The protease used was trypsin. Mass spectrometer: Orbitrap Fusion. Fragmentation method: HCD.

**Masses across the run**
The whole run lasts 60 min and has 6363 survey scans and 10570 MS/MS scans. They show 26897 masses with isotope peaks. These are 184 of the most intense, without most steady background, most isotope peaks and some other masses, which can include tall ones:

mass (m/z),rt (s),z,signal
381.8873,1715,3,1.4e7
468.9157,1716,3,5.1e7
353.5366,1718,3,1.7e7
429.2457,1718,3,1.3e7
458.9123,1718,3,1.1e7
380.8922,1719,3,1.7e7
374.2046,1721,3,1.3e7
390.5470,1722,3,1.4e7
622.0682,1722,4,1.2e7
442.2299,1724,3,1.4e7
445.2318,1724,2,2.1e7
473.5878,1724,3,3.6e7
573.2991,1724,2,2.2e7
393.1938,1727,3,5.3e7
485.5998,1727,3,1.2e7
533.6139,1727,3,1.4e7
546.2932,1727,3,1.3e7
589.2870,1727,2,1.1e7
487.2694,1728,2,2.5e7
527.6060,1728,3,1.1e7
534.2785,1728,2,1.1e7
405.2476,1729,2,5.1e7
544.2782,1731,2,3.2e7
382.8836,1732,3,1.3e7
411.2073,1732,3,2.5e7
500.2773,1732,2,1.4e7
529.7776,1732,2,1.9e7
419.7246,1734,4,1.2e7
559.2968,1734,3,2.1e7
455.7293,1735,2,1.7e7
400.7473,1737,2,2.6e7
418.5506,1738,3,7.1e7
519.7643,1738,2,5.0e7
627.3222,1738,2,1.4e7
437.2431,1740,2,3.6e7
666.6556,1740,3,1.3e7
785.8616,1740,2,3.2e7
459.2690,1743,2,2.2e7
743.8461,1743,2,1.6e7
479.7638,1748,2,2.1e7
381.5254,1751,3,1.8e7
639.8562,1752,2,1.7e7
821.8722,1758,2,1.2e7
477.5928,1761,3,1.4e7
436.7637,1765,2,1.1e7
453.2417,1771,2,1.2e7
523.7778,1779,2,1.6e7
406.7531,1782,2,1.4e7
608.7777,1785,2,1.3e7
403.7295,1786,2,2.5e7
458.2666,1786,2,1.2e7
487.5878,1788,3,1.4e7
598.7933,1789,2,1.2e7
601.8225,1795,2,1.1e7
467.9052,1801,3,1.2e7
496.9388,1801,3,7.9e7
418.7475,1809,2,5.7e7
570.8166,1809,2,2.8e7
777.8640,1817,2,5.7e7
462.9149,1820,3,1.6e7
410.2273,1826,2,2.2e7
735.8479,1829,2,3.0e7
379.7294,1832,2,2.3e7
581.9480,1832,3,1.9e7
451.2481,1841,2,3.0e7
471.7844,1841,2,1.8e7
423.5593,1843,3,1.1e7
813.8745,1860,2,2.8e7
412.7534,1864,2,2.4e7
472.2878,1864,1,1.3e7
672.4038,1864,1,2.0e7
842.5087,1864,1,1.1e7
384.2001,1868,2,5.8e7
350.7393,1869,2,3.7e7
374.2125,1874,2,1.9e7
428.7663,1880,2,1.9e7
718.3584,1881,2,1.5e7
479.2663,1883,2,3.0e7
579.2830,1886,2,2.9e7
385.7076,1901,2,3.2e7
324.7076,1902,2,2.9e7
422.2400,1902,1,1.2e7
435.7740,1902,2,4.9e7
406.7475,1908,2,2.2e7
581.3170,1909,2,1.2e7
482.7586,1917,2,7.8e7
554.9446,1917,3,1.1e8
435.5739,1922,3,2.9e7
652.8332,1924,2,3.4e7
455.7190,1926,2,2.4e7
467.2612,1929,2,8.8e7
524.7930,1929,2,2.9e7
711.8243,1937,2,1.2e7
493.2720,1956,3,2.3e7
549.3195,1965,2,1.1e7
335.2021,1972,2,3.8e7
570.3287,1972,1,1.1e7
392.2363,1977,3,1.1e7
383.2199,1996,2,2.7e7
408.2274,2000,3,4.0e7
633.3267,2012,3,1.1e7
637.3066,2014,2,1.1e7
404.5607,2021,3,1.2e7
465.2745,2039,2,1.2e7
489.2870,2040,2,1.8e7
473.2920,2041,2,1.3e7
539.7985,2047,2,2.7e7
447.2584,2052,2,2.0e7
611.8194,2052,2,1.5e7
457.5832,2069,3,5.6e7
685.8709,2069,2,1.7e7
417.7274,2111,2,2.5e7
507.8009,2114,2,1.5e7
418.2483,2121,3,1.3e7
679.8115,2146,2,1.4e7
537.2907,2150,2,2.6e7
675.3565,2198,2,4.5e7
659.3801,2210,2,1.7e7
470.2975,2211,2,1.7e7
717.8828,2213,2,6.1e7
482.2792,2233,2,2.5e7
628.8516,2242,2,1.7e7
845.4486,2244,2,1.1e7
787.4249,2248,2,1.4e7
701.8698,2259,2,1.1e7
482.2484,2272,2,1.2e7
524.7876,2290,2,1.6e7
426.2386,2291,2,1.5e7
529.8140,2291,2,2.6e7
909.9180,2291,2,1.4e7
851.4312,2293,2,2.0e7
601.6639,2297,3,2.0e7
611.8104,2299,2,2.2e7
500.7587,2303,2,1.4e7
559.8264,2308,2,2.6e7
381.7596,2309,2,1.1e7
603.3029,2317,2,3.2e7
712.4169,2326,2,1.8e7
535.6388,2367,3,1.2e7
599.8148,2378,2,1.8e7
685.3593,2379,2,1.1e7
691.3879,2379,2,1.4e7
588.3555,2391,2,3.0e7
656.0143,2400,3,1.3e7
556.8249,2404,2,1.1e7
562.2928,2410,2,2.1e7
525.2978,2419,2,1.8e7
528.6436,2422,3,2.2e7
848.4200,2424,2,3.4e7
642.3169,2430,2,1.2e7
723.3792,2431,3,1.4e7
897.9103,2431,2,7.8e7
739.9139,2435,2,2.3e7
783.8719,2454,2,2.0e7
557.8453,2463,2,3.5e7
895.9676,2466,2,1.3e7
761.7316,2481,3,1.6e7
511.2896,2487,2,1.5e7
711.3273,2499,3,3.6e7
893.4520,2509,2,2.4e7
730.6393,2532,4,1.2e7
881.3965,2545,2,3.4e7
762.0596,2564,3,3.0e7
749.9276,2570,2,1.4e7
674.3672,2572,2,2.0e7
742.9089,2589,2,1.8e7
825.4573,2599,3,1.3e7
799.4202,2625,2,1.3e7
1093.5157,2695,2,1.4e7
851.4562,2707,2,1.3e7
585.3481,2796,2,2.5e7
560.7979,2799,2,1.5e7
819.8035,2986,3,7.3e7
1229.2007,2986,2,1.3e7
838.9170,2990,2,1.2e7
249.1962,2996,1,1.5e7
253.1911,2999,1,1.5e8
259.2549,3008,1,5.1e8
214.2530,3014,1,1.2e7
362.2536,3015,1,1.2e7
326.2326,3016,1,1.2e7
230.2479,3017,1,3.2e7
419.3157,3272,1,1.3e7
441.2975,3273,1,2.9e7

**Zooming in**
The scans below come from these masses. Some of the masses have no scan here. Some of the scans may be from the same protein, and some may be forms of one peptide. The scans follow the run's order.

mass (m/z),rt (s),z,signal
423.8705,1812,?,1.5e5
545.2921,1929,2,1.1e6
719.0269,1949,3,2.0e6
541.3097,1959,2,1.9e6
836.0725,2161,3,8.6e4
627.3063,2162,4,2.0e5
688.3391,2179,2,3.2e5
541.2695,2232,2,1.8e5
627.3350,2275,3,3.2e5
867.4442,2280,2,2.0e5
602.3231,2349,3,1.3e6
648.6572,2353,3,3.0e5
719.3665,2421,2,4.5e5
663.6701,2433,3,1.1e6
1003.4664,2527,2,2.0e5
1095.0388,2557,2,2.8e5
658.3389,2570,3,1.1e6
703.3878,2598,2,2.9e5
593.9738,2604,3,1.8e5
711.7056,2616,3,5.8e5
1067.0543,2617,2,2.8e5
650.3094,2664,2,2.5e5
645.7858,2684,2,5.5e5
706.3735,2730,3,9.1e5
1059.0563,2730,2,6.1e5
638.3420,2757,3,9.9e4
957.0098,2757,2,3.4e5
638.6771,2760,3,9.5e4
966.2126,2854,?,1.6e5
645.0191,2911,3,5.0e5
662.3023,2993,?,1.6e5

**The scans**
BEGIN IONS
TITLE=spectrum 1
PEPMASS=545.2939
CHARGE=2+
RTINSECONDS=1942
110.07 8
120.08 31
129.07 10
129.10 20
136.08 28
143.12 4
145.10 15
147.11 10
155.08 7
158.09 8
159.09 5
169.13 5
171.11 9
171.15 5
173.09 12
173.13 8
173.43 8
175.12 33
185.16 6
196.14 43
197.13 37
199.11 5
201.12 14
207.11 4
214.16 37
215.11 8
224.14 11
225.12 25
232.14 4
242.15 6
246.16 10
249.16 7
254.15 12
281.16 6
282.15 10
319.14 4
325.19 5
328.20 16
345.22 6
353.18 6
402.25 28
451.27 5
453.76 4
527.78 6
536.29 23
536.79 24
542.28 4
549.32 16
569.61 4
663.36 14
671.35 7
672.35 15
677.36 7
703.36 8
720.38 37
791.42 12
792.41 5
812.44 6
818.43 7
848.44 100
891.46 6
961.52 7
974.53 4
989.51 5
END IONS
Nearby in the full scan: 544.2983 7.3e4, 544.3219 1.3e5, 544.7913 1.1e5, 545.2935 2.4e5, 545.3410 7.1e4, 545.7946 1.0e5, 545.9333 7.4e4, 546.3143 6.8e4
Peak annotations: 175.12 is y1 +R, 246.16 is y2 +A, 345.22 is y3 +V, 402.25 is y4 +G, 549.32 is y5 +F, 663.36 is y6 +N, 720.38 is y7 +G, 791.42 is y8 +A, 848.44 is y9 +G, 961.52 is y10 +L, 242.15 is b2 +QL, 158.09 is y1-NH3, 328.20 is y3-NH3, 703.36 is y7-NH3, 224.14 is b2-H2O, 225.12 is b2-NH3, 281.16 is b3-H2O, 282.15 is b3-NH3, 353.18 is b4-NH3, 214.16 is a2, 536.29 is prec-H2O++, 129.07 is int. GA, 143.12 is int. LG-CO, 171.11 is int. LG, 319.14 is int. GNF, 120.08 is imm(F), 536.79 is prec-H2O++ isotope
Best match: QLGAGNFGVAR
Confidence: 99%

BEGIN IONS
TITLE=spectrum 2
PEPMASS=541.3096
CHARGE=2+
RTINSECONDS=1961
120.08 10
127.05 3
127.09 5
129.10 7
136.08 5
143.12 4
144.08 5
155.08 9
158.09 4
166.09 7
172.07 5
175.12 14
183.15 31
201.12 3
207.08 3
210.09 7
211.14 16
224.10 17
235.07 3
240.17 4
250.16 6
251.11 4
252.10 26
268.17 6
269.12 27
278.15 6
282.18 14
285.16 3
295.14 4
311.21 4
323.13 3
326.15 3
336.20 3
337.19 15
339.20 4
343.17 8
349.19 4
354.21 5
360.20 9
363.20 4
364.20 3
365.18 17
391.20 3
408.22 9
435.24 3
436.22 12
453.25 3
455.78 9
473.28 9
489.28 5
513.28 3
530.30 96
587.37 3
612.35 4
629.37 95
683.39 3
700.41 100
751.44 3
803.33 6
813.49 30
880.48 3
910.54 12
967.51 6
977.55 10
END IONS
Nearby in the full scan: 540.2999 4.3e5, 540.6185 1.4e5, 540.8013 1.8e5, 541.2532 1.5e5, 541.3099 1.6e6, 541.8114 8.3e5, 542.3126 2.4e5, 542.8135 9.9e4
Peak annotations: 175.12 is y1 +R, 360.20 is y3 +NA, 473.28 is y4 +I, 530.30 is y5 +G, 629.37 is y6 +V, 700.41 is y7 +A, 813.49 is y8 +L, 910.54 is y9 +P, 455.78 is y9++, 172.07 is b2 +NG, 269.12 is b3 +P, 453.25 is b5 +LA, 158.09 is y1-NH3, 343.17 is y3-NH3, 513.28 is y5-NH3, 612.35 is y6-NH3, 683.39 is y7-NH3, 251.11 is b3-H2O, 252.10 is b3-NH3, 364.20 is b4-H2O, 365.18 is b4-NH3, 435.24 is b5-H2O, 436.22 is b5-NH3, 144.08 is a2, 127.09 is int. GP-CO, 155.08 is int. GP, 183.15 is int. PL-CO, 211.14 is int. PL, 268.17 is int. GPL, 282.18 is int. PLA, 285.16 is int. GIN, 339.20 is int. GPLA
Best match: NGPLAVGINAR
Confidence: 99%

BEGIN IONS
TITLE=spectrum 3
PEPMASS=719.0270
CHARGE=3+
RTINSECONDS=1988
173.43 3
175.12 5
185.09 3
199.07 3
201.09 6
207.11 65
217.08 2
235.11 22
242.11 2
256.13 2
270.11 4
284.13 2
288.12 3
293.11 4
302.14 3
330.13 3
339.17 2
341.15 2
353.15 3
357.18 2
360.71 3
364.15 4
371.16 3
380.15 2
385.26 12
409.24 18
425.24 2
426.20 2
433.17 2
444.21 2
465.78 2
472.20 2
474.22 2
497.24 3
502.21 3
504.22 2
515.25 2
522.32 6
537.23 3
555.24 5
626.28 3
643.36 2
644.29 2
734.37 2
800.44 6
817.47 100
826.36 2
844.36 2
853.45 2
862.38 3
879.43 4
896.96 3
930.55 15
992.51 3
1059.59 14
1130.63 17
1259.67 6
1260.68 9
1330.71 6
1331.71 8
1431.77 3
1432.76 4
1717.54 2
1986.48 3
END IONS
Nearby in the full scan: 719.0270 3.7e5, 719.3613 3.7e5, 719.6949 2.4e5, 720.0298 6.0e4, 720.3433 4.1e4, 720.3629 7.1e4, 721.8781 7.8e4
Peak annotations: 175.12 is y1 +R, 385.26 is y3 +PI, 522.32 is y4 +H, 360.71 is y6++ +PT, 817.47 is y7 +P, 409.24 is y7++, 930.55 is y8 +L, 465.78 is y8++, 1059.59 is y9 +E, 1130.63 is y10 +A, 1259.67 is y11 +E, 1330.71 is y12 +A, 1431.77 is y13 +T, 235.11 is b2 +AY, 364.15 is b3 +E, 800.44 is y7-NH3, 433.17 is b4-H2O, 207.11 is a2, 199.07 is int. ES-H2O, 201.09 is int. AE, 217.08 is int. ES, 270.11 is int. ESA-H2O, 284.13 is int. TAE-H2O, 288.12 is int. ESA, 293.11 is int. YE, 302.14 is int. TAE, 330.13 is int. EAE, 380.15 is int. YES, 643.36 is int. PPTHPI, 1331.71 is y12 isotope, 1432.76 is y13 isotope
Best match: AYESATTTAEAELPPTHPIR
Confidence: 99%

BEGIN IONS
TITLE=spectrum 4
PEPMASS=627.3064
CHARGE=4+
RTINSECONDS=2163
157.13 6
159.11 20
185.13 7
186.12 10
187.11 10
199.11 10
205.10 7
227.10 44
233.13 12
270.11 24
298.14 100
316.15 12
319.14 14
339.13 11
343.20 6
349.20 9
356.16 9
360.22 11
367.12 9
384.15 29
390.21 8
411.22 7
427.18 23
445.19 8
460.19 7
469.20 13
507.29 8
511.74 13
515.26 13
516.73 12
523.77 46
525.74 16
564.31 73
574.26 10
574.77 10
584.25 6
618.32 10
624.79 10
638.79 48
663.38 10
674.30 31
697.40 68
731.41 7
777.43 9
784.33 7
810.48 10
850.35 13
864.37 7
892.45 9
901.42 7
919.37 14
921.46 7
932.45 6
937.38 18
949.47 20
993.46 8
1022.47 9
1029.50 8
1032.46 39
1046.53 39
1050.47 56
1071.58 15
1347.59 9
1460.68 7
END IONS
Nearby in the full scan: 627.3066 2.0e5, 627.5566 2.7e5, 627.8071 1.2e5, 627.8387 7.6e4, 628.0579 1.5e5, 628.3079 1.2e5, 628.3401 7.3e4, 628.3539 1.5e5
Peak annotations: 360.22 is y3 +NVK, 507.29 is y4 +F, 564.31 is y5 +G, 663.38 is y6 +V, 777.43 is y7 +N, 892.45 is y8 +D, 949.47 is y9 +G, 1046.53 is y10 +P, 523.77 is y10++, 187.11 is b2 +SV, 316.15 is b3 +E, 584.25 is b5 +MH, 850.35 is b7 +HE, 937.38 is b8 +S, 469.20 is b8++, 1050.47 is b9 +L, 525.74 is b9++, 574.26 is b10++ +P, 638.79 is b11++ +E, 1347.59 is b12 +A, 674.30 is b12++, 1460.68 is b13 +L, 343.20 is y3-NH3, 932.45 is y9-NH3, 1029.50 is y10-NH3, 515.26 is y10-NH3++, 298.14 is b3-H2O, 919.37 is b8-H2O, 460.19 is b8-H2O++, 1032.46 is b9-H2O, 516.73 is b9-H2O++, 159.11 is a2, 1022.47 is a9, 157.13 is int. AL-CO, 185.13 is int. AL, 199.11 is int. PE-CO, 205.10 is int. GF, 227.10 is int. PE, 270.11 is int. PGD, 319.14 is int. GFN, 384.15 is int. PGDN, 411.22 is int. LPEA, 574.77 is b10++ isotope
Best match: SVEMHHESLPEALPGDNVGFNVK
Confidence: 99%

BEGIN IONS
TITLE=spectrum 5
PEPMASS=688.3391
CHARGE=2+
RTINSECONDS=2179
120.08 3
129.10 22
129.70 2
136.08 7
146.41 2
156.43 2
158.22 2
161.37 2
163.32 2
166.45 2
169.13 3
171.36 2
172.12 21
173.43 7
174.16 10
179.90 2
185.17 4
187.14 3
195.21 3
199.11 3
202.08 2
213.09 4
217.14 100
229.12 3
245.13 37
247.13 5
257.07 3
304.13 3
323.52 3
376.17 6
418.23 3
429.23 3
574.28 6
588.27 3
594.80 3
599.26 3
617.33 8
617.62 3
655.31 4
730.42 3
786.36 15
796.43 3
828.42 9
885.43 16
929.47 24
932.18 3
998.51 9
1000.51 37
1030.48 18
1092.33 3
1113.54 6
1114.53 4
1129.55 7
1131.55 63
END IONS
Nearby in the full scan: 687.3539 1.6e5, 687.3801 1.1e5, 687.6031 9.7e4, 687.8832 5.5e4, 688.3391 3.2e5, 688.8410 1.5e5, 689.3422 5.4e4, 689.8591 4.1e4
Peak annotations: 247.13 is y2 +LD, 828.42 is y7, 929.47 is y8 +T, 1000.51 is y9 +A, 1131.55 is y10 +M, 245.13 is b2 +MI, 376.17 is b3 +M, 1030.48 is b9, 1129.55 is b10 +V, 229.12 is y2-H2O, 1113.54 is y10-H2O, 1114.53 is y10-NH3, 217.14 is a2, 213.09 is int. PD, 304.13 is int. MAT
Best match: MIMATNRPDVLD
Confidence: 99%

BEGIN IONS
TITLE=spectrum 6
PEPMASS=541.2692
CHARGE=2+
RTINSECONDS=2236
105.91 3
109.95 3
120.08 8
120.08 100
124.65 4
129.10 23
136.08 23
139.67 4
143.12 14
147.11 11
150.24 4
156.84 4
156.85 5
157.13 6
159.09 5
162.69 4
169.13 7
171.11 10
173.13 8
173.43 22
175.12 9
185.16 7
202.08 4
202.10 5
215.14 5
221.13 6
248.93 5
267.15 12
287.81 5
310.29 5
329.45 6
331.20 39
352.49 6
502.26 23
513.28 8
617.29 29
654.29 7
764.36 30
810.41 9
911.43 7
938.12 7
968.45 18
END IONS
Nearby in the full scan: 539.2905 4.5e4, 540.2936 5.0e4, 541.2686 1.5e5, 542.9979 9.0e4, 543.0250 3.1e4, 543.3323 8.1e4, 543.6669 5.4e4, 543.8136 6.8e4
Peak annotations: 147.11 is y1 +K, 331.20 is y3 +PS, 502.26 is y5 +GN, 617.29 is y6 +D, 764.36 is y7 +F, 911.43 is y8 +F, 968.45 is y9 +G, 171.11 is b2 +LG, 129.10 is y1-H2O, 143.12 is a2, 120.08 is imm(F)
Best match: LGFFDGNPSK
Confidence: 99%

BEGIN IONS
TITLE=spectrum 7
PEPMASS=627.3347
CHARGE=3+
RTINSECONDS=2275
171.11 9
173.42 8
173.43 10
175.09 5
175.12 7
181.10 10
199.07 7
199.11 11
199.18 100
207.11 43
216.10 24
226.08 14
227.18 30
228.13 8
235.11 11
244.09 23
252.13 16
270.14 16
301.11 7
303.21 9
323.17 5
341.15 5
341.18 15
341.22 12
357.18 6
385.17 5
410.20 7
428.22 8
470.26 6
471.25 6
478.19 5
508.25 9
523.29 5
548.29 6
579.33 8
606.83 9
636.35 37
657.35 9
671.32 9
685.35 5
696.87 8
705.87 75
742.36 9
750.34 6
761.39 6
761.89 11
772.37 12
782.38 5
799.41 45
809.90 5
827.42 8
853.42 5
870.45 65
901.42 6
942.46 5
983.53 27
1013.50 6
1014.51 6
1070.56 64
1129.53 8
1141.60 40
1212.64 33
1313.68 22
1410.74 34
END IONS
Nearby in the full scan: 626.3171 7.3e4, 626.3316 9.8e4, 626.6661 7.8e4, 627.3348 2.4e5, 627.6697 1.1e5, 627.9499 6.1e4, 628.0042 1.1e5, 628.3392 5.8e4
Peak annotations: 303.21 is y2 +RK, 579.33 is y4 +FE, 636.35 is y5 +G, 799.41 is y6 +Y, 870.45 is y7 +A, 983.53 is y8 +L, 1070.56 is y9 +S, 1141.60 is y10 +A, 1212.64 is y11 +A, 606.83 is y11++, 1313.68 is y12 +T, 657.35 is y12++, 1410.74 is y13 +P, 705.87 is y13++, 827.42 is y15++ +NE, 227.18 is b2 +II, 341.22 is b3 +N, 470.26 is b4 +E, 782.38 is y6-NH3, 853.42 is y7-NH3, 696.87 is y13-H2O++, 761.39 is y14-H2O++, 761.89 is y14-NH3++, 199.18 is a2, 171.11 is int. PT-CO, 181.10 is int. PT-H2O, 199.11 is int. PT, 207.11 is int. AY-CO, 216.10 is int. NE-CO, 226.08 is int. NE-H2O, 228.13 is int. IN, 235.11 is int. AY, 244.09 is int. NE, 252.13 is int. PTA-H2O, 270.14 is int. PTA, 341.15 is int. NEP, 341.18 is int. PTAA, 357.18 is int. INE, 428.22 is int. PTAAS
Best match: IINEPTAASLAYGFERK
Confidence: 99%

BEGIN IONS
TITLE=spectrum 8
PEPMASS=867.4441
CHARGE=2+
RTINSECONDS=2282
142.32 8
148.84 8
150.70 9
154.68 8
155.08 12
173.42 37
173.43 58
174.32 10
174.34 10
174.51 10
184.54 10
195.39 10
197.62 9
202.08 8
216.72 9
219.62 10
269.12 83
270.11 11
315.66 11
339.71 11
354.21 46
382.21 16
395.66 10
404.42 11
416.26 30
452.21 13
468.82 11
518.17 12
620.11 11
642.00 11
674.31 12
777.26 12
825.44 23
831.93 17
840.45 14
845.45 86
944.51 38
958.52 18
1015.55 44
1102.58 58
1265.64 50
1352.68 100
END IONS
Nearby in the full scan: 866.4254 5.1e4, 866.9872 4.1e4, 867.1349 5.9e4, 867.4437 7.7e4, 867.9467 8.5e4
Peak annotations: 416.26 is y3 +QIR, 845.45 is y8, 944.51 is y9 +V, 1015.55 is y10 +A, 1102.58 is y11 +S, 1265.64 is y12 +Y, 1352.68 is y13 +S, 155.08 is b2 +PG, 269.12 is b3 +N, 382.21 is b4 +I, 452.21 is b5-NH3, 354.21 is a4
Best match: PGNISYSAVGGLSDQIR
Confidence: 99%

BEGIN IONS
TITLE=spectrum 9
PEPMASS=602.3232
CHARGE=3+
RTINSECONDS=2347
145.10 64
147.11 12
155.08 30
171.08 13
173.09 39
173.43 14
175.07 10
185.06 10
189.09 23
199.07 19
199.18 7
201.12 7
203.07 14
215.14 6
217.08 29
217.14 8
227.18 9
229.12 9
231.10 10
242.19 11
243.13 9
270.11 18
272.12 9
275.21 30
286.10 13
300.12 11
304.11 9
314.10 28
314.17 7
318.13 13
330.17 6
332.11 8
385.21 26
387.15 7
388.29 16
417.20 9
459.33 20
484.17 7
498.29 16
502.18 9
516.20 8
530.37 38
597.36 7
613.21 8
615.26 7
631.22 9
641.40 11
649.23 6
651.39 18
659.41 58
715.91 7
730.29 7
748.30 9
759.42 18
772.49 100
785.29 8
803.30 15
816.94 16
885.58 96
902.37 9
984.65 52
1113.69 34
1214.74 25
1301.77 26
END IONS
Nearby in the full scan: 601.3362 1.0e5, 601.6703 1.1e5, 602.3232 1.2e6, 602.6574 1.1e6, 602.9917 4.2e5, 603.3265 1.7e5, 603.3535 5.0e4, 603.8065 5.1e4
Peak annotations: 147.11 is y1 +K, 275.21 is y2 +K, 388.29 is y3 +L, 459.33 is y4 +A, 530.37 is y5 +A, 659.41 is y6 +E, 772.49 is y7 +L, 885.58 is y8 +I, 984.65 is y9 +V, 1113.69 is y10 +E, 1214.74 is y11 +T, 1301.77 is y12 +S, 651.39 is y12++, 715.91 is y13++ +E, 759.42 is y14++ +S, 816.94 is y15++ +D, 173.09 is b2 +AT, 641.40 is y6-H2O, 155.08 is b2-H2O, 270.11 is b3-H2O, 803.30 is b8-H2O, 902.37 is b9-H2O, 145.10 is a2, 171.08 is int. ST-H2O, 175.07 is int. DS-CO, 185.06 is int. DS-H2O, 189.09 is int. ST, 199.07 is int. TD-H2O, 199.18 is int. IL-CO, 201.12 is int. EV-CO, 203.07 is int. DS, 215.14 is int. LE-CO, 217.08 is int. TD, 227.18 is int. IL, 229.12 is int. EV, 231.10 is int. TE, 242.19 is int. LK, 243.13 is int. LE, 272.12 is int. EAA, 286.10 is int. TDS-H2O, 300.12 is int. EST-H2O, 304.11 is int. TDS, 314.10 is int. DSE-H2O, 314.17 is int. LEA, 318.13 is int. EST, 330.17 is int. TEV, 332.11 is int. DSE, 385.21 is int. LEAA, 417.20 is int. STEV
Best match: ATDSESTEVILEAALKK
Confidence: 99%

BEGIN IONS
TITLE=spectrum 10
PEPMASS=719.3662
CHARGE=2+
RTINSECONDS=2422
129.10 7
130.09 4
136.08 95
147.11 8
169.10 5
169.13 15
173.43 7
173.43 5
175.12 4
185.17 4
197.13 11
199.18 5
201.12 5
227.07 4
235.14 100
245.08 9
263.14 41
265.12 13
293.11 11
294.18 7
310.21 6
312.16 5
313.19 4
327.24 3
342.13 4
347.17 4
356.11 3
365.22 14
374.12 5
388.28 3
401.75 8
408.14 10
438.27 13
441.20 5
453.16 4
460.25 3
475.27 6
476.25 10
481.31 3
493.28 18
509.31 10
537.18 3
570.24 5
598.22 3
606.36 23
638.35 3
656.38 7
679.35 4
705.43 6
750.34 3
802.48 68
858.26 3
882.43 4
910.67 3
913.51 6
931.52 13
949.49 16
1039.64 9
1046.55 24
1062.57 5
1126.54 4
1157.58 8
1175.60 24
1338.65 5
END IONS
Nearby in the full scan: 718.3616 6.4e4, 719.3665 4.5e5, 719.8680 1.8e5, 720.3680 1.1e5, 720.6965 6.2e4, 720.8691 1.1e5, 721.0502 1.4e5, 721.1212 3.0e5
Peak annotations: 147.11 is y1 +K, 294.18 is y2 +F, 365.22 is y3 +A, 493.28 is y4 +Q, 606.36 is y5 +L, 705.43 is y6 +V, 802.48 is y7 +P, 401.75 is y7++, 931.52 is y8 +E, 1046.55 is y9 +D, 1175.60 is y10 +E, 1338.65 is y11 +Y, 263.14 is b2 +VY, 129.10 is y1-H2O, 130.09 is y1-NH3, 475.27 is y4-H2O, 476.25 is y4-NH3, 913.51 is y8-H2O, 1157.58 is y10-H2O, 1126.54 is b10-H2O, 235.14 is a2, 169.13 is int. PV-CO, 197.13 is int. PV, 227.07 is int. ED-H2O, 245.08 is int. ED, 265.12 is int. YE-CO, 293.11 is int. YE, 310.21 is int. PVL, 313.19 is int. LQA, 342.13 is int. DEP, 347.17 is int. QAF, 356.11 is int. EDE-H2O, 374.12 is int. EDE, 408.14 is int. YED, 438.27 is int. PVLQ, 441.20 is int. DEPV, 460.25 is int. LQAF, 509.31 is int. PVLQA, 537.18 is int. YEDE, 656.38 is int. PVLQAF, 136.08 is imm(Y)
Best match: VYEDEPVLQAFK
Confidence: 99%

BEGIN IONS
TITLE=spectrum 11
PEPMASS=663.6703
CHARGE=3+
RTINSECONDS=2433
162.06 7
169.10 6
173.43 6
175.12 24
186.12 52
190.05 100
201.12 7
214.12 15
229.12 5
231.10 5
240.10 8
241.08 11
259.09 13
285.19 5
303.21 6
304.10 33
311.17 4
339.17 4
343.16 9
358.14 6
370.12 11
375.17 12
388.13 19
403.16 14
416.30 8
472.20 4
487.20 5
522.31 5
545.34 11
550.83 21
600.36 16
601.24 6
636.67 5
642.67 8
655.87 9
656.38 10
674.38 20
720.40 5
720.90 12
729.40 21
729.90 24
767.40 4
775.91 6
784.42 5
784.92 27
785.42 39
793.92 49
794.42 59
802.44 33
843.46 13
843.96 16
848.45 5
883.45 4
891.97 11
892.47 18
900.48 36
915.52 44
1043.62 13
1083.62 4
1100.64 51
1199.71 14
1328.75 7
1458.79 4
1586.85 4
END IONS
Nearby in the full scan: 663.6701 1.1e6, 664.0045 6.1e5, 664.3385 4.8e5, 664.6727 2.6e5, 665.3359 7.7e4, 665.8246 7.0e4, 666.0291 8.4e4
Peak annotations: 175.12 is y1 +R, 303.21 is y2 +K, 416.30 is y3 +I, 545.34 is y4 +E, 674.38 is y5 +E, 802.44 is y6 +Q, 915.52 is y7 +L, 1043.62 is y8 +K, 522.31 is y8++, 1100.64 is y9 +G, 550.83 is y9++, 1199.71 is y10 +V, 600.36 is y10++, 1328.75 is y11 +E, 729.40 is y12++ +E, 1586.85 is y13 +E, 793.92 is y13++, 843.46 is y14++ +V, 900.48 is y15++ +N, 190.05 is b1 +[Acetyl]-M[Oxidation], 304.10 is b2 +N, 403.16 is b3 +V, 656.38 is y5-H2O, 785.42 is y6-NH3, 1083.62 is y9-NH3, 655.87 is y11-H2O++, 720.40 is y12-H2O++, 784.92 is y13-H2O++, 891.97 is y15-NH3++, 240.10 is b2-CH4SO, 339.17 is b3-CH4SO, 162.06 is a1, 375.17 is a3, 186.12 is int. GK, 201.12 is int. VE-CO, 214.12 is int. NV, 229.12 is int. VE, 231.10 is int. EE-CO, 241.08 is int. EE-H2O, 259.09 is int. EE, 285.19 is int. VGK, 343.16 is int. NVE, 370.12 is int. EEE-H2O, 388.13 is int. EEE, 472.20 is int. NVEE, 487.20 is int. VEEE, 729.90 is y12++ isotope, 794.42 is y13++ isotope, 843.96 is y14++ isotope, 892.47 is y15-NH3++ isotope
Best match: [Acetyl]-M[Oxidation]NVEEEVGKLQEEIKR
Confidence: 99%

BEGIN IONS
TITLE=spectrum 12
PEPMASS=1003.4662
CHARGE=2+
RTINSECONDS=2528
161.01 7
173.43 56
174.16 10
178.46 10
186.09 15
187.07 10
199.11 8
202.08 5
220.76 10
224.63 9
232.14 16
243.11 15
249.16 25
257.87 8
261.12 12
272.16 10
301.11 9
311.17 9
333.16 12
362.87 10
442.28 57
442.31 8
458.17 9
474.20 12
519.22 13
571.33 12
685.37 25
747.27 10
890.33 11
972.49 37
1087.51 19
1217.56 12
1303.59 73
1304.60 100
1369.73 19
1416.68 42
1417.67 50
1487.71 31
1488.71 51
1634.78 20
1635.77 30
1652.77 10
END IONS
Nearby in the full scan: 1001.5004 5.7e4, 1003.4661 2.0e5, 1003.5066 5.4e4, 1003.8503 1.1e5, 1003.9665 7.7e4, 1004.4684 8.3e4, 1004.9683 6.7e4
Peak annotations: 232.14 is y2 +GR, 442.28 is y4 +PL, 685.37 is y6 +NE, 972.49 is y8 +TW, 1087.51 is y9 +D, 1303.59 is y11 +SE, 1416.68 is y12 +I, 1487.71 is y13 +A, 1634.78 is y14 +F, 187.07 is b2 +AD, 519.22 is b5 +GQF, 272.16 is int. AIS, 301.11 is int. DGQ, 333.16 is int. GQF, 1304.60 is y11 isotope, 1417.67 is y12 isotope, 1488.71 is y13 isotope, 1635.77 is y14 isotope
Best match: ADGQFAISEDTWNEPLGR
Confidence: 99%

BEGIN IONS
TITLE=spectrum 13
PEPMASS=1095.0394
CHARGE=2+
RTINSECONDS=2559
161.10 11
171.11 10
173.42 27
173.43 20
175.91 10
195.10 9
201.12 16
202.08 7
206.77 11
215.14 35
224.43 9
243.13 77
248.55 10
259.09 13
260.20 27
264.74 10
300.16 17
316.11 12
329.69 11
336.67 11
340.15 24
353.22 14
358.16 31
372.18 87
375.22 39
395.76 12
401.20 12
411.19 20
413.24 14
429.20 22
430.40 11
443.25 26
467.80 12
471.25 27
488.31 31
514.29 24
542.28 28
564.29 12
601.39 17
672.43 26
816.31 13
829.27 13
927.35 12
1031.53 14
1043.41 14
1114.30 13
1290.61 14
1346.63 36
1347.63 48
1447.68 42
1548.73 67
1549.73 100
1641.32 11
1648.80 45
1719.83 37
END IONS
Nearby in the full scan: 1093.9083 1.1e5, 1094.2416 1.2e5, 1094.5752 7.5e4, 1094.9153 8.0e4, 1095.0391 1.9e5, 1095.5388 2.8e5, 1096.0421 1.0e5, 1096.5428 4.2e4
Peak annotations: 260.20 is y2 +LK, 375.22 is y3 +D, 488.31 is y4 +L, 601.39 is y5 +L, 672.43 is y6 +A, 1031.53 is y9 +DED, 1346.63 is y12 +GEE, 1447.68 is y13 +T, 1548.73 is y14 +T, 243.13 is b2 +LE, 372.18 is b3 +E, 471.25 is b4 +V, 542.28 is b5 +A, 215.14 is a2, 443.25 is a4, 514.29 is a5, 171.11 is int. VA, 201.12 is int. VT, 259.09 is int. EE, 300.16 is int. EVA, 316.11 is int. GEE, 340.15 is int. EEV-H2O, 358.16 is int. EEV, 413.24 is int. DALL, 429.20 is int. EEVA, 1347.63 is y12 isotope, 1549.73 is y14 isotope
Best match: LEEVAVTTGEEDEDALLDLK
Confidence: 99%

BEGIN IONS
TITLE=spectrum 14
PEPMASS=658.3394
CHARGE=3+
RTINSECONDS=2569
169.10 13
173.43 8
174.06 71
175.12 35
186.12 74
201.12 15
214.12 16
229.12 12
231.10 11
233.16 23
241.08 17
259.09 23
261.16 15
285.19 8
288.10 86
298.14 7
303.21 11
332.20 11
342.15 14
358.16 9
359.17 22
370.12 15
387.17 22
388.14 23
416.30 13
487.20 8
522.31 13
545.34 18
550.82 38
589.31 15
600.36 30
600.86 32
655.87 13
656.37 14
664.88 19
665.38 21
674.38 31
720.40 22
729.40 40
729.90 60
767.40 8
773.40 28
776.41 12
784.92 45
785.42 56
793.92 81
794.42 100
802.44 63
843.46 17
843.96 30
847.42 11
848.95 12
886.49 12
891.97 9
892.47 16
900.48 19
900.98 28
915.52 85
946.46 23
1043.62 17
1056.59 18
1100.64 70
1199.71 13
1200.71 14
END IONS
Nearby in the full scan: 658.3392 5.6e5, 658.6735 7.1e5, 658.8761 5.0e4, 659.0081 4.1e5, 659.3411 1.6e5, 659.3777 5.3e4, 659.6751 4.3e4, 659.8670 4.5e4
Compared with scan 11, the neutral mass is about 15.99 Da lighter. Recurring here: that scan's y9, y9++, y10, y10++, y12++, y13++, y14++ and y15++. Moved by the same mass: scan 11's b1 to 174.06, b2 to 288.10, b3 to 387.17.
Peak annotations: 175.12 is y1 +R, 303.21 is y2 +K, 416.30 is y3 +I, 545.34 is y4 +E, 674.38 is y5 +E, 802.44 is y6 +Q, 915.52 is y7 +L, 1043.62 is y8 +K, 522.31 is y8++, 1100.64 is y9 +G, 550.82 is y9++, 1199.71 is y10 +V, 600.36 is y10++, 664.88 is y11++ +E, 729.40 is y12++ +E, 793.92 is y13++ +E, 843.46 is y14++ +V, 900.48 is y15++ +N, 174.06 is b1 +[Acetyl]-M, 288.10 is b2 +N, 387.17 is b3 +V, 656.37 is y5-H2O, 785.42 is y6-NH3, 655.87 is y11-H2O++, 720.40 is y12-H2O++, 784.92 is y13-H2O++, 891.97 is y15-NH3++, 359.17 is a3, 186.12 is int. GK, 201.12 is int. VE-CO, 214.12 is int. NV, 229.12 is int. VE, 231.10 is int. EE-CO, 241.08 is int. EE-H2O, 259.09 is int. EE, 285.19 is int. VGK, 358.16 is int. VEE, 370.12 is int. EEE-H2O, 388.14 is int. EEE, 487.20 is int. VEEE, 600.86 is y10++ isotope, 665.38 is y11++ isotope, 729.90 is y12++ isotope, 794.42 is y13++ isotope, 843.96 is y14++ isotope, 892.47 is y15-NH3++ isotope, 900.98 is y15++ isotope, 1200.71 is y10 isotope
Best match: [Acetyl]-MNVEEEVGKLQEEIKR
Confidence: 99%

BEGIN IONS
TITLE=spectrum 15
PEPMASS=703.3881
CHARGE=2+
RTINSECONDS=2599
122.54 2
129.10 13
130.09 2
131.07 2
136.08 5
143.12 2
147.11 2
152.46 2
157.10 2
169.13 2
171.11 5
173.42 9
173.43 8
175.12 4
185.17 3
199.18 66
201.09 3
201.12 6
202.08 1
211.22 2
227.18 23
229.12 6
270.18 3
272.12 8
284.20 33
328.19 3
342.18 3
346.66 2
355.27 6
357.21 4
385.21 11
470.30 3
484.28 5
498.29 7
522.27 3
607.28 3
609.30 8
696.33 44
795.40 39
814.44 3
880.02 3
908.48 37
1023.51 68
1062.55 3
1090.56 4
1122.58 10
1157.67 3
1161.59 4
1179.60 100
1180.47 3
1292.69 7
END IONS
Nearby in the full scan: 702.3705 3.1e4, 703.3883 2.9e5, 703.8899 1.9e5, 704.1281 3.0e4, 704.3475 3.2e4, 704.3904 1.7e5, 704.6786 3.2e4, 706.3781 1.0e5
Peak annotations: 522.27 is y4, 609.30 is y5 +S, 696.33 is y6 +S, 795.40 is y7 +V, 908.48 is y8 +L, 1023.51 is y9 +D, 1122.58 is y10 +V, 1179.60 is y11 +G, 1292.69 is y12 +I, 227.18 is b2 +II, 284.20 is b3 +G, 498.29 is b5 +VD, 201.09 is y2-H2O, 1161.59 is y11-H2O, 199.18 is a2, 470.30 is a5, 129.10 is int. GV-CO, 143.12 is int. IG-CO, 157.10 is int. GV, 171.11 is int. IG, 201.12 is int. DL-CO, 229.12 is int. DL, 270.18 is int. IGV, 272.12 is int. GVD, 328.19 is int. VDL, 385.21 is int. IGVD
Best match: IIGVDLVSSRFEA
Confidence: 99%

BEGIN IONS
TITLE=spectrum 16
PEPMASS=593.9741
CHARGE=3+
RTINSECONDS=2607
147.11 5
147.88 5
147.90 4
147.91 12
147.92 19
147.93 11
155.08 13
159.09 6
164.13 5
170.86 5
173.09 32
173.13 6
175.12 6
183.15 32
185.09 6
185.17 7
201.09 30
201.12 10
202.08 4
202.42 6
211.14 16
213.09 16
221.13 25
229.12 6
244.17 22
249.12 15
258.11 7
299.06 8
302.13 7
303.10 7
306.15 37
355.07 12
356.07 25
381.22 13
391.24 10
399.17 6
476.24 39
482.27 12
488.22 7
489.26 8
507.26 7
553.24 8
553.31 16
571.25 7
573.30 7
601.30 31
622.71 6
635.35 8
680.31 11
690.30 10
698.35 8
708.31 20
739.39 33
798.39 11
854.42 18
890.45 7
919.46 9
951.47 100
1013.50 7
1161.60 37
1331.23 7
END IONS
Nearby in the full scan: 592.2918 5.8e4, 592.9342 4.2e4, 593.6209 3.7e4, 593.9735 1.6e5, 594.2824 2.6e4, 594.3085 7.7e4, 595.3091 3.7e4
Peak annotations: 147.11 is y1 +K, 244.17 is y2 +P, 381.22 is y3 +H, 482.27 is y4 +T, 553.31 is y5 +A, 739.39 is y6 +W, 854.42 is y7 +D, 951.47 is y8 +P, 476.24 is y8++, 1161.60 is y10 +PI, 201.09 is b2 +AE, 302.13 is b3 +T, 488.22 is b5-H2O, 601.30 is b6-H2O, 698.35 is b7-H2O, 173.09 is a2, 183.15 is int. IP-CO, 185.09 is int. PD-CO, 211.14 is int. IP, 213.09 is int. PD, 221.13 is int. TF-CO, 249.12 is int. TF, 306.15 is int. TFG, 399.17 is int. PDW, 571.25 is int. PDWAT, 708.31 is int. PDWATH, 159.09 is imm(W)
Best match: AETFGIPIPDWATHPK
Confidence: 99%

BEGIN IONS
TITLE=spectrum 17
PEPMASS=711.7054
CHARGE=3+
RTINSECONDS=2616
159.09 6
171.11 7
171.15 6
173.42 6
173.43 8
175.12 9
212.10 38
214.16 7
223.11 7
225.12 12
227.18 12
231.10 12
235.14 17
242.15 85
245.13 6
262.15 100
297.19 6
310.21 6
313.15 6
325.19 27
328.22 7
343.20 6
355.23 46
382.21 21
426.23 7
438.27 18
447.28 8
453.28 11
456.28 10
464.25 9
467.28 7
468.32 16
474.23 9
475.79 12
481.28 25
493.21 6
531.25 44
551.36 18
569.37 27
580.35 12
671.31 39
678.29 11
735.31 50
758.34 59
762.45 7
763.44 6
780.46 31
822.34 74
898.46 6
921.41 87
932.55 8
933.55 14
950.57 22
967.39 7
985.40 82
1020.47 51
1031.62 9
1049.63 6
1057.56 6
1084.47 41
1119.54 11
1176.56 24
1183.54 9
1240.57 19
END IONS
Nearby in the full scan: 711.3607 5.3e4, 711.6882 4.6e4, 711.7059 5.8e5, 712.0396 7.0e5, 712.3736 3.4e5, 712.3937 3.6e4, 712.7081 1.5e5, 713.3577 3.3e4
Peak annotations: 175.12 is y1 +R, 262.15 is y2 +S, 474.23 is y4 +PD, 531.25 is y5 +G, 678.29 is y6 +M[Oxidation], 735.31 is y7 +G, 822.34 is y8 +S, 985.40 is y9 +Y, 493.21 is y9++, 1084.47 is y10 +V, 1183.54 is y11 +V, 1240.57 is y12 +G, 242.15 is b2 +IQ, 355.23 is b3 +L, 468.32 is b4 +L, 569.37 is b5 +T, 780.46 is b7 +PN, 950.57 is b9 +IG, 1049.63 is b10 +V, 245.13 is y2-NH3, 671.31 is y7-CH4SO, 758.34 is y8-CH4SO, 921.41 is y9-CH4SO, 967.39 is y9-H2O, 1020.47 is y10-CH4SO, 1119.54 is y11-CH4SO, 1176.56 is y12-CH4SO, 225.12 is b2-NH3, 551.36 is b5-H2O, 762.45 is b7-H2O, 763.44 is b7-NH3, 932.55 is b9-H2O, 933.55 is b9-NH3, 1031.62 is b10-H2O, 214.16 is a2, 171.11 is int. IG, 212.10 is int. PN, 227.18 is int. LL, 310.21 is int. LLT-H2O, 313.15 is int. TPN, 325.19 is int. PNI, 328.22 is int. LLT, 382.21 is int. PNIG, 426.23 is int. LTPN, 456.28 is int. QLLT, 481.28 is int. PNIGV, 580.35 is int. PNIGVV
Best match: IQLLTPNIGVVYSGM[Oxidation]GPDSR
Confidence: 99%

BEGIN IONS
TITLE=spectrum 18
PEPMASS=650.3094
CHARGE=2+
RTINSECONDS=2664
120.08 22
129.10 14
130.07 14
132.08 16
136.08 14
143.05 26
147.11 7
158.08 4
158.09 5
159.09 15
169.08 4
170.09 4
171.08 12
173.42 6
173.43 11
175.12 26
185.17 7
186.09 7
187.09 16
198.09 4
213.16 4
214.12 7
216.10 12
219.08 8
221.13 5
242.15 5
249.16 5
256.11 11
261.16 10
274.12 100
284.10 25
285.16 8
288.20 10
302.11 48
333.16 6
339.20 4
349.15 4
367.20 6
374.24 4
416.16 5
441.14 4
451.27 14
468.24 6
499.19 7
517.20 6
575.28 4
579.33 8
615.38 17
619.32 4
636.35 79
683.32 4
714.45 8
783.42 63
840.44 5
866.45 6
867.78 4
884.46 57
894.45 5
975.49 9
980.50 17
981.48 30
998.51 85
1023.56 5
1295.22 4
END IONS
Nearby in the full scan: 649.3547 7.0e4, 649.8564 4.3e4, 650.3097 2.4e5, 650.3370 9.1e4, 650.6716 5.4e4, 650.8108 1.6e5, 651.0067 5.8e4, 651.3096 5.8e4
Peak annotations: 175.12 is y1 +R, 288.20 is y2 +L, 451.27 is y3 +Y, 579.33 is y4 +Q, 636.35 is y5 +G, 783.42 is y6 +F, 884.46 is y7 +T, 998.51 is y8 +N, 302.11 is b2 +DW, 416.16 is b3 +N, 517.20 is b4 +T, 158.09 is y1-NH3, 619.32 is y5-NH3, 866.45 is y7-H2O, 980.50 is y8-H2O, 981.48 is y8-NH3, 284.10 is b2-H2O, 499.19 is b4-H2O, 274.12 is a2, 186.09 is int. GQ, 198.09 is int. NT-H2O, 216.10 is int. NT, 333.16 is int. FGQ, 349.15 is int. GQY, 120.08 is imm(F), 136.08 is imm(Y), 159.09 is imm(W)
Best match: DWNTFGQYLR
Confidence: 99%

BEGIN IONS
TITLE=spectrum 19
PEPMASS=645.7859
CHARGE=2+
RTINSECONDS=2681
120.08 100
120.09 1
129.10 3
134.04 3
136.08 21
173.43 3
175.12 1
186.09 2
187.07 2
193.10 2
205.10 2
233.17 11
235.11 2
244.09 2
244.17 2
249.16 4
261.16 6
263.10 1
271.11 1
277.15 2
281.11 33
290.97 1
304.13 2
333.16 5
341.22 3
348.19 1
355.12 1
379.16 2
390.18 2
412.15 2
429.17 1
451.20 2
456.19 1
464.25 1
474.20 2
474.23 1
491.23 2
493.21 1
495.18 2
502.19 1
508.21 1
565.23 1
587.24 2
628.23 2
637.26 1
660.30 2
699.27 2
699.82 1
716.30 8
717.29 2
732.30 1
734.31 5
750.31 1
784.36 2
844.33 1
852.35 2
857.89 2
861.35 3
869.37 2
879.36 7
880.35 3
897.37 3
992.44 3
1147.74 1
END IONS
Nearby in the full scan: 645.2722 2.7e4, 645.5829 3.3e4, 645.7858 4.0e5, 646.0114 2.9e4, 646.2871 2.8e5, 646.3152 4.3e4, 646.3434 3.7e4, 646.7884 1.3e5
Peak annotations: 134.04 is y1 +D, 281.11 is y2 +F, 205.10 is b2 +FG, 333.16 is b3 +Q, 390.18 is b4 +G, 734.31 is b8, 897.37 is b9 +Y, 263.10 is y2-H2O, 502.19 is b5-NH3, 716.30 is b8-H2O, 717.29 is b8-NH3, 879.36 is b9-H2O, 880.35 is b9-NH3, 992.44 is b10-H2O, 869.37 is a9, 186.09 is int. GQ, 187.07 is int. GE, 233.17 is int. LF-CO, 235.11 is int. AY, 244.09 is int. GEG, 249.16 is int. YL-CO, 261.16 is int. LF, 277.15 is int. YL, 348.19 is int. AYL, 379.16 is int. GSAY, 120.08 is imm(F), 136.08 is imm(Y)
Best match: FGQGEGSAYLFD
Confidence: 99%

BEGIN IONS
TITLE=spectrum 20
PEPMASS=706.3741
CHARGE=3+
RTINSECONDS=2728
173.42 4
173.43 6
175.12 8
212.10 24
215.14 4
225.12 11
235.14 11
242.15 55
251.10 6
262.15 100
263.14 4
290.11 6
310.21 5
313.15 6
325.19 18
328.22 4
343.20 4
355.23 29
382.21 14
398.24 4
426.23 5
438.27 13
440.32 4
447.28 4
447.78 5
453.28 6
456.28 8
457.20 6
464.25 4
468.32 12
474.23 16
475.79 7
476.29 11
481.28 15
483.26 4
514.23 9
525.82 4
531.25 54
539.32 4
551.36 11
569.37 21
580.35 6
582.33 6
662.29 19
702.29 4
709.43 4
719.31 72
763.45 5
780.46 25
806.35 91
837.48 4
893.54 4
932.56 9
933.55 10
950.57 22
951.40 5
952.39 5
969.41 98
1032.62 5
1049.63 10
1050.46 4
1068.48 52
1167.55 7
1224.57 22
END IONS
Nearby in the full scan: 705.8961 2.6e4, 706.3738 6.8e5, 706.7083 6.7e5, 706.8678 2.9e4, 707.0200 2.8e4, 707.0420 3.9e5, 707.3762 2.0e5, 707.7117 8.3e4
Against scan 17, the neutral mass is about 15.99 Da lighter. The peaks in common include that scan's b5, b7, b9, b10, y1, y2, y4 and y5. Moved by the same mass: scan 17's y6 to 662.29, y7 to 719.31, y8 to 806.35, y9 to 969.41, y10 to 1068.48.
Peak annotations: 175.12 is y1 +R, 262.15 is y2 +S, 474.23 is y4 +PD, 531.25 is y5 +G, 662.29 is y6 +M, 719.31 is y7 +G, 806.35 is y8 +S, 969.41 is y9 +Y, 1068.48 is y10 +V, 1167.55 is y11 +V, 1224.57 is y12 +G, 242.15 is b2 +IQ, 355.23 is b3 +L, 468.32 is b4 +L, 569.37 is b5 +T, 780.46 is b7 +PN, 893.54 is b8 +I, 950.57 is b9 +G, 1049.63 is b10 +V, 457.20 is y4-NH3, 514.23 is y5-NH3, 702.29 is y7-NH3, 951.40 is y9-H2O, 952.39 is y9-NH3, 1050.46 is y10-H2O, 225.12 is b2-NH3, 551.36 is b5-H2O, 932.56 is b9-H2O, 933.55 is b9-NH3, 440.32 is a4, 212.10 is int. PN, 215.14 is int. LT, 235.14 is int. VY-CO, 251.10 is int. YS, 263.14 is int. VY, 310.21 is int. LLT-H2O, 313.15 is int. TPN, 325.19 is int. PNI, 328.22 is int. LLT, 382.21 is int. PNIG, 426.23 is int. LTPN, 456.28 is int. QLLT, 481.28 is int. PNIGV, 580.35 is int. PNIGVV
Best match: IQLLTPNIGVVYSGMGPDSR
Confidence: 99%

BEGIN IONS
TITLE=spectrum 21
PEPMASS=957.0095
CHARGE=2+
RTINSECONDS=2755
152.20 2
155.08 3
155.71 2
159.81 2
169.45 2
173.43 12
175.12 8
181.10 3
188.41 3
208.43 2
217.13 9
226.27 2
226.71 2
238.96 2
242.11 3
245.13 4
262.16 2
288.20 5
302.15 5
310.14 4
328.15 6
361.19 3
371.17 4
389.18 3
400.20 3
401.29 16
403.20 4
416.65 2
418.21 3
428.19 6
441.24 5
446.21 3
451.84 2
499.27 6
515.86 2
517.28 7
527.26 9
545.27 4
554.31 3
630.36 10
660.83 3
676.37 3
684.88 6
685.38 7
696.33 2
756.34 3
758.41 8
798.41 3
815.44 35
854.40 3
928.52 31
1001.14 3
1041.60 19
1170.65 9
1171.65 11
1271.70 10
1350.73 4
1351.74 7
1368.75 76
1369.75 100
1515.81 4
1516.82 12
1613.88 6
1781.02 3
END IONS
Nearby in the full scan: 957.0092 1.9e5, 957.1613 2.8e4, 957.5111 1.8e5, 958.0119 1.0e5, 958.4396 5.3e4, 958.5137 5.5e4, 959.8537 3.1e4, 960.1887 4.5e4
Peak annotations: 175.12 is y1 +R, 288.20 is y2 +L, 401.29 is y3 +L, 630.36 is y6 +GGD, 758.41 is y7 +Q, 815.44 is y8 +G, 928.52 is y9 +L, 1041.60 is y10 +I, 1170.65 is y11 +E, 1271.70 is y12 +T, 1368.75 is y13 +P, 684.88 is y13++, 1515.81 is y14 +F, 545.27 is b6, 798.41 is y8-NH3, 1350.73 is y13-H2O, 527.26 is b6-H2O, 854.40 is b9-H2O, 517.28 is a6, 155.08 is int. GP, 217.13 is int. PF-CO, 242.11 is int. SGP, 245.13 is int. PF, 302.15 is int. GPF, 310.14 is int. PTE-H2O, 328.15 is int. PTE, 389.18 is int. SGPF, 441.24 is int. PTEI, 554.31 is int. PTEIL, 685.38 is y13++ isotope, 1171.65 is y11 isotope, 1351.74 is y13-H2O isotope, 1369.75 is y13 isotope
Best match: VGSGPFPTEILGQGGDLLR
Confidence: 99%

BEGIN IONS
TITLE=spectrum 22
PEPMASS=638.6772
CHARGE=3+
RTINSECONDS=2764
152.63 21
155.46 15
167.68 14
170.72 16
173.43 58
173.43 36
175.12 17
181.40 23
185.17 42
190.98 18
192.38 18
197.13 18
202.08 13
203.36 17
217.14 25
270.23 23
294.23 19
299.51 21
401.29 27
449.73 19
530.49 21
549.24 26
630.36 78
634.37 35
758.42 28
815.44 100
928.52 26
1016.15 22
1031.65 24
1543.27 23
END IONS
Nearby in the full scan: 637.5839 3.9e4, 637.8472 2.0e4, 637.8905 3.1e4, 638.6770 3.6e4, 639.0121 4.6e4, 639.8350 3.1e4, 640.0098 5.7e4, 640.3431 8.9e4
Peak annotations: 175.12 is y1 +R, 401.29 is y3 +LL, 630.36 is y6 +GGD, 758.42 is y7 +Q, 815.44 is y8 +G, 928.52 is y9 +L
Best match: VGSGPFPTEILGQGGDLLR selected as M+1
Confidence: 90%

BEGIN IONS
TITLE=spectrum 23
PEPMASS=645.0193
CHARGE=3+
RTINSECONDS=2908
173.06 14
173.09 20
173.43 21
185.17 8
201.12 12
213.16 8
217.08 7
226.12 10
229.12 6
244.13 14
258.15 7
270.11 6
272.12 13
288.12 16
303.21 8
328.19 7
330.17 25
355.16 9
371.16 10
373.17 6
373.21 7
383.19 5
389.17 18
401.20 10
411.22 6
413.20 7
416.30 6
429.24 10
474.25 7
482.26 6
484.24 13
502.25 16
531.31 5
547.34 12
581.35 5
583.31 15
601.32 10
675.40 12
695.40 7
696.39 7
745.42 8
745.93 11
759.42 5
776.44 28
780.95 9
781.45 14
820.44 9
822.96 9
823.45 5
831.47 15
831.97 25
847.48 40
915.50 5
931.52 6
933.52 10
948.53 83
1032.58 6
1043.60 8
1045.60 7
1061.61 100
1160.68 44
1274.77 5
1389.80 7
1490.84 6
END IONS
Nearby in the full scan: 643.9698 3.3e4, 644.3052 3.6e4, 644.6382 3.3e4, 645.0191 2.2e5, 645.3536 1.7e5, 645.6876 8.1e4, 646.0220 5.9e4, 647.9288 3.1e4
Peak annotations: 303.21 is y2 +RK, 416.30 is y3 +L, 547.34 is y4 +M, 675.40 is y5 +Q, 776.44 is y6 +T, 847.48 is y7 +A, 948.53 is y8 +T, 1061.61 is y9 +L, 531.31 is y9++, 1160.68 is y10 +V, 745.42 is y13++ +TDL, 780.95 is y14++ +A, 831.47 is y15++ +T, 173.06 is b2 +DG, 272.12 is b3 +V, 373.17 is b4 +T, 759.42 is y6-NH3, 1043.60 is y9-H2O, 355.16 is b4-H2O, 244.13 is a3, 173.09 is int. TA, 185.17 is int. LV-CO, 201.12 is int. VT, 213.16 is int. LV, 217.08 is int. TD, 229.12 is int. DL, 258.15 is int. GVT, 270.11 is int. ATD-H2O, 288.12 is int. ATD, 328.19 is int. DLV, 330.17 is int. TDL, 373.21 is int. VTAT, 389.17 is int. TATD, 401.20 is int. ATDL, 429.24 is int. TDLV, 745.93 is y13++ isotope, 781.45 is y14++ isotope, 831.97 is y15++ isotope
Best match: DGVTATDLVLTATQMLRK
Confidence: 99%

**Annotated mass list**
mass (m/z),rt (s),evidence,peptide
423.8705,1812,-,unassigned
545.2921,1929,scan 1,QLGAGNFGVAR
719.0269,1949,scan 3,AYESATTTAEAELPPTHPIR
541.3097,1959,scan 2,NGPLAVGINAR
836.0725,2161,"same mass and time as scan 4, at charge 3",SVEMHHESLPEALPGDNVGFNVK
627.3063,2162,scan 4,SVEMHHESLPEALPGDNVGFNVK
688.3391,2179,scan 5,MIMATNRPDVLD
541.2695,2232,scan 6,LGFFDGNPSK
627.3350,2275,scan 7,IINEPTAASLAYGFERK
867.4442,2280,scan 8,PGNISYSAVGGLSDQIR
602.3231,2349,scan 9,ATDSESTEVILEAALKK
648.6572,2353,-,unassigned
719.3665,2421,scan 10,VYEDEPVLQAFK
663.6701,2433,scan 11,[Acetyl]-M[Oxidation]NVEEEVGKLQEEIKR
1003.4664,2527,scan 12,ADGQFAISEDTWNEPLGR
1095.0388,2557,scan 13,LEEVAVTTGEEDEDALLDLK
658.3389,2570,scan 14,[Acetyl]-MNVEEEVGKLQEEIKR
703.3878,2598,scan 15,IIGVDLVSSRFEA
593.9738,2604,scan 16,AETFGIPIPDWATHPK
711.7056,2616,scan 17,IQLLTPNIGVVYSGM[Oxidation]GPDSR
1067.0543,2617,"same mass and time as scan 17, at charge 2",IQLLTPNIGVVYSGM[Oxidation]GPDSR
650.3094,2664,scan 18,DWNTFGQYLR
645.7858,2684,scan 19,FGQGEGSAYLFD
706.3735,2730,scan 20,IQLLTPNIGVVYSGMGPDSR
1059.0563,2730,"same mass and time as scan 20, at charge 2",IQLLTPNIGVVYSGMGPDSR
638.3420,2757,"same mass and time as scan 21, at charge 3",VGSGPFPTEILGQGGDLLR
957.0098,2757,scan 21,VGSGPFPTEILGQGGDLLR
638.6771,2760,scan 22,VGSGPFPTEILGQGGDLLR selected as M+1
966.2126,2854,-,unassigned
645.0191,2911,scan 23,DGVTATDLVLTATQMLRK
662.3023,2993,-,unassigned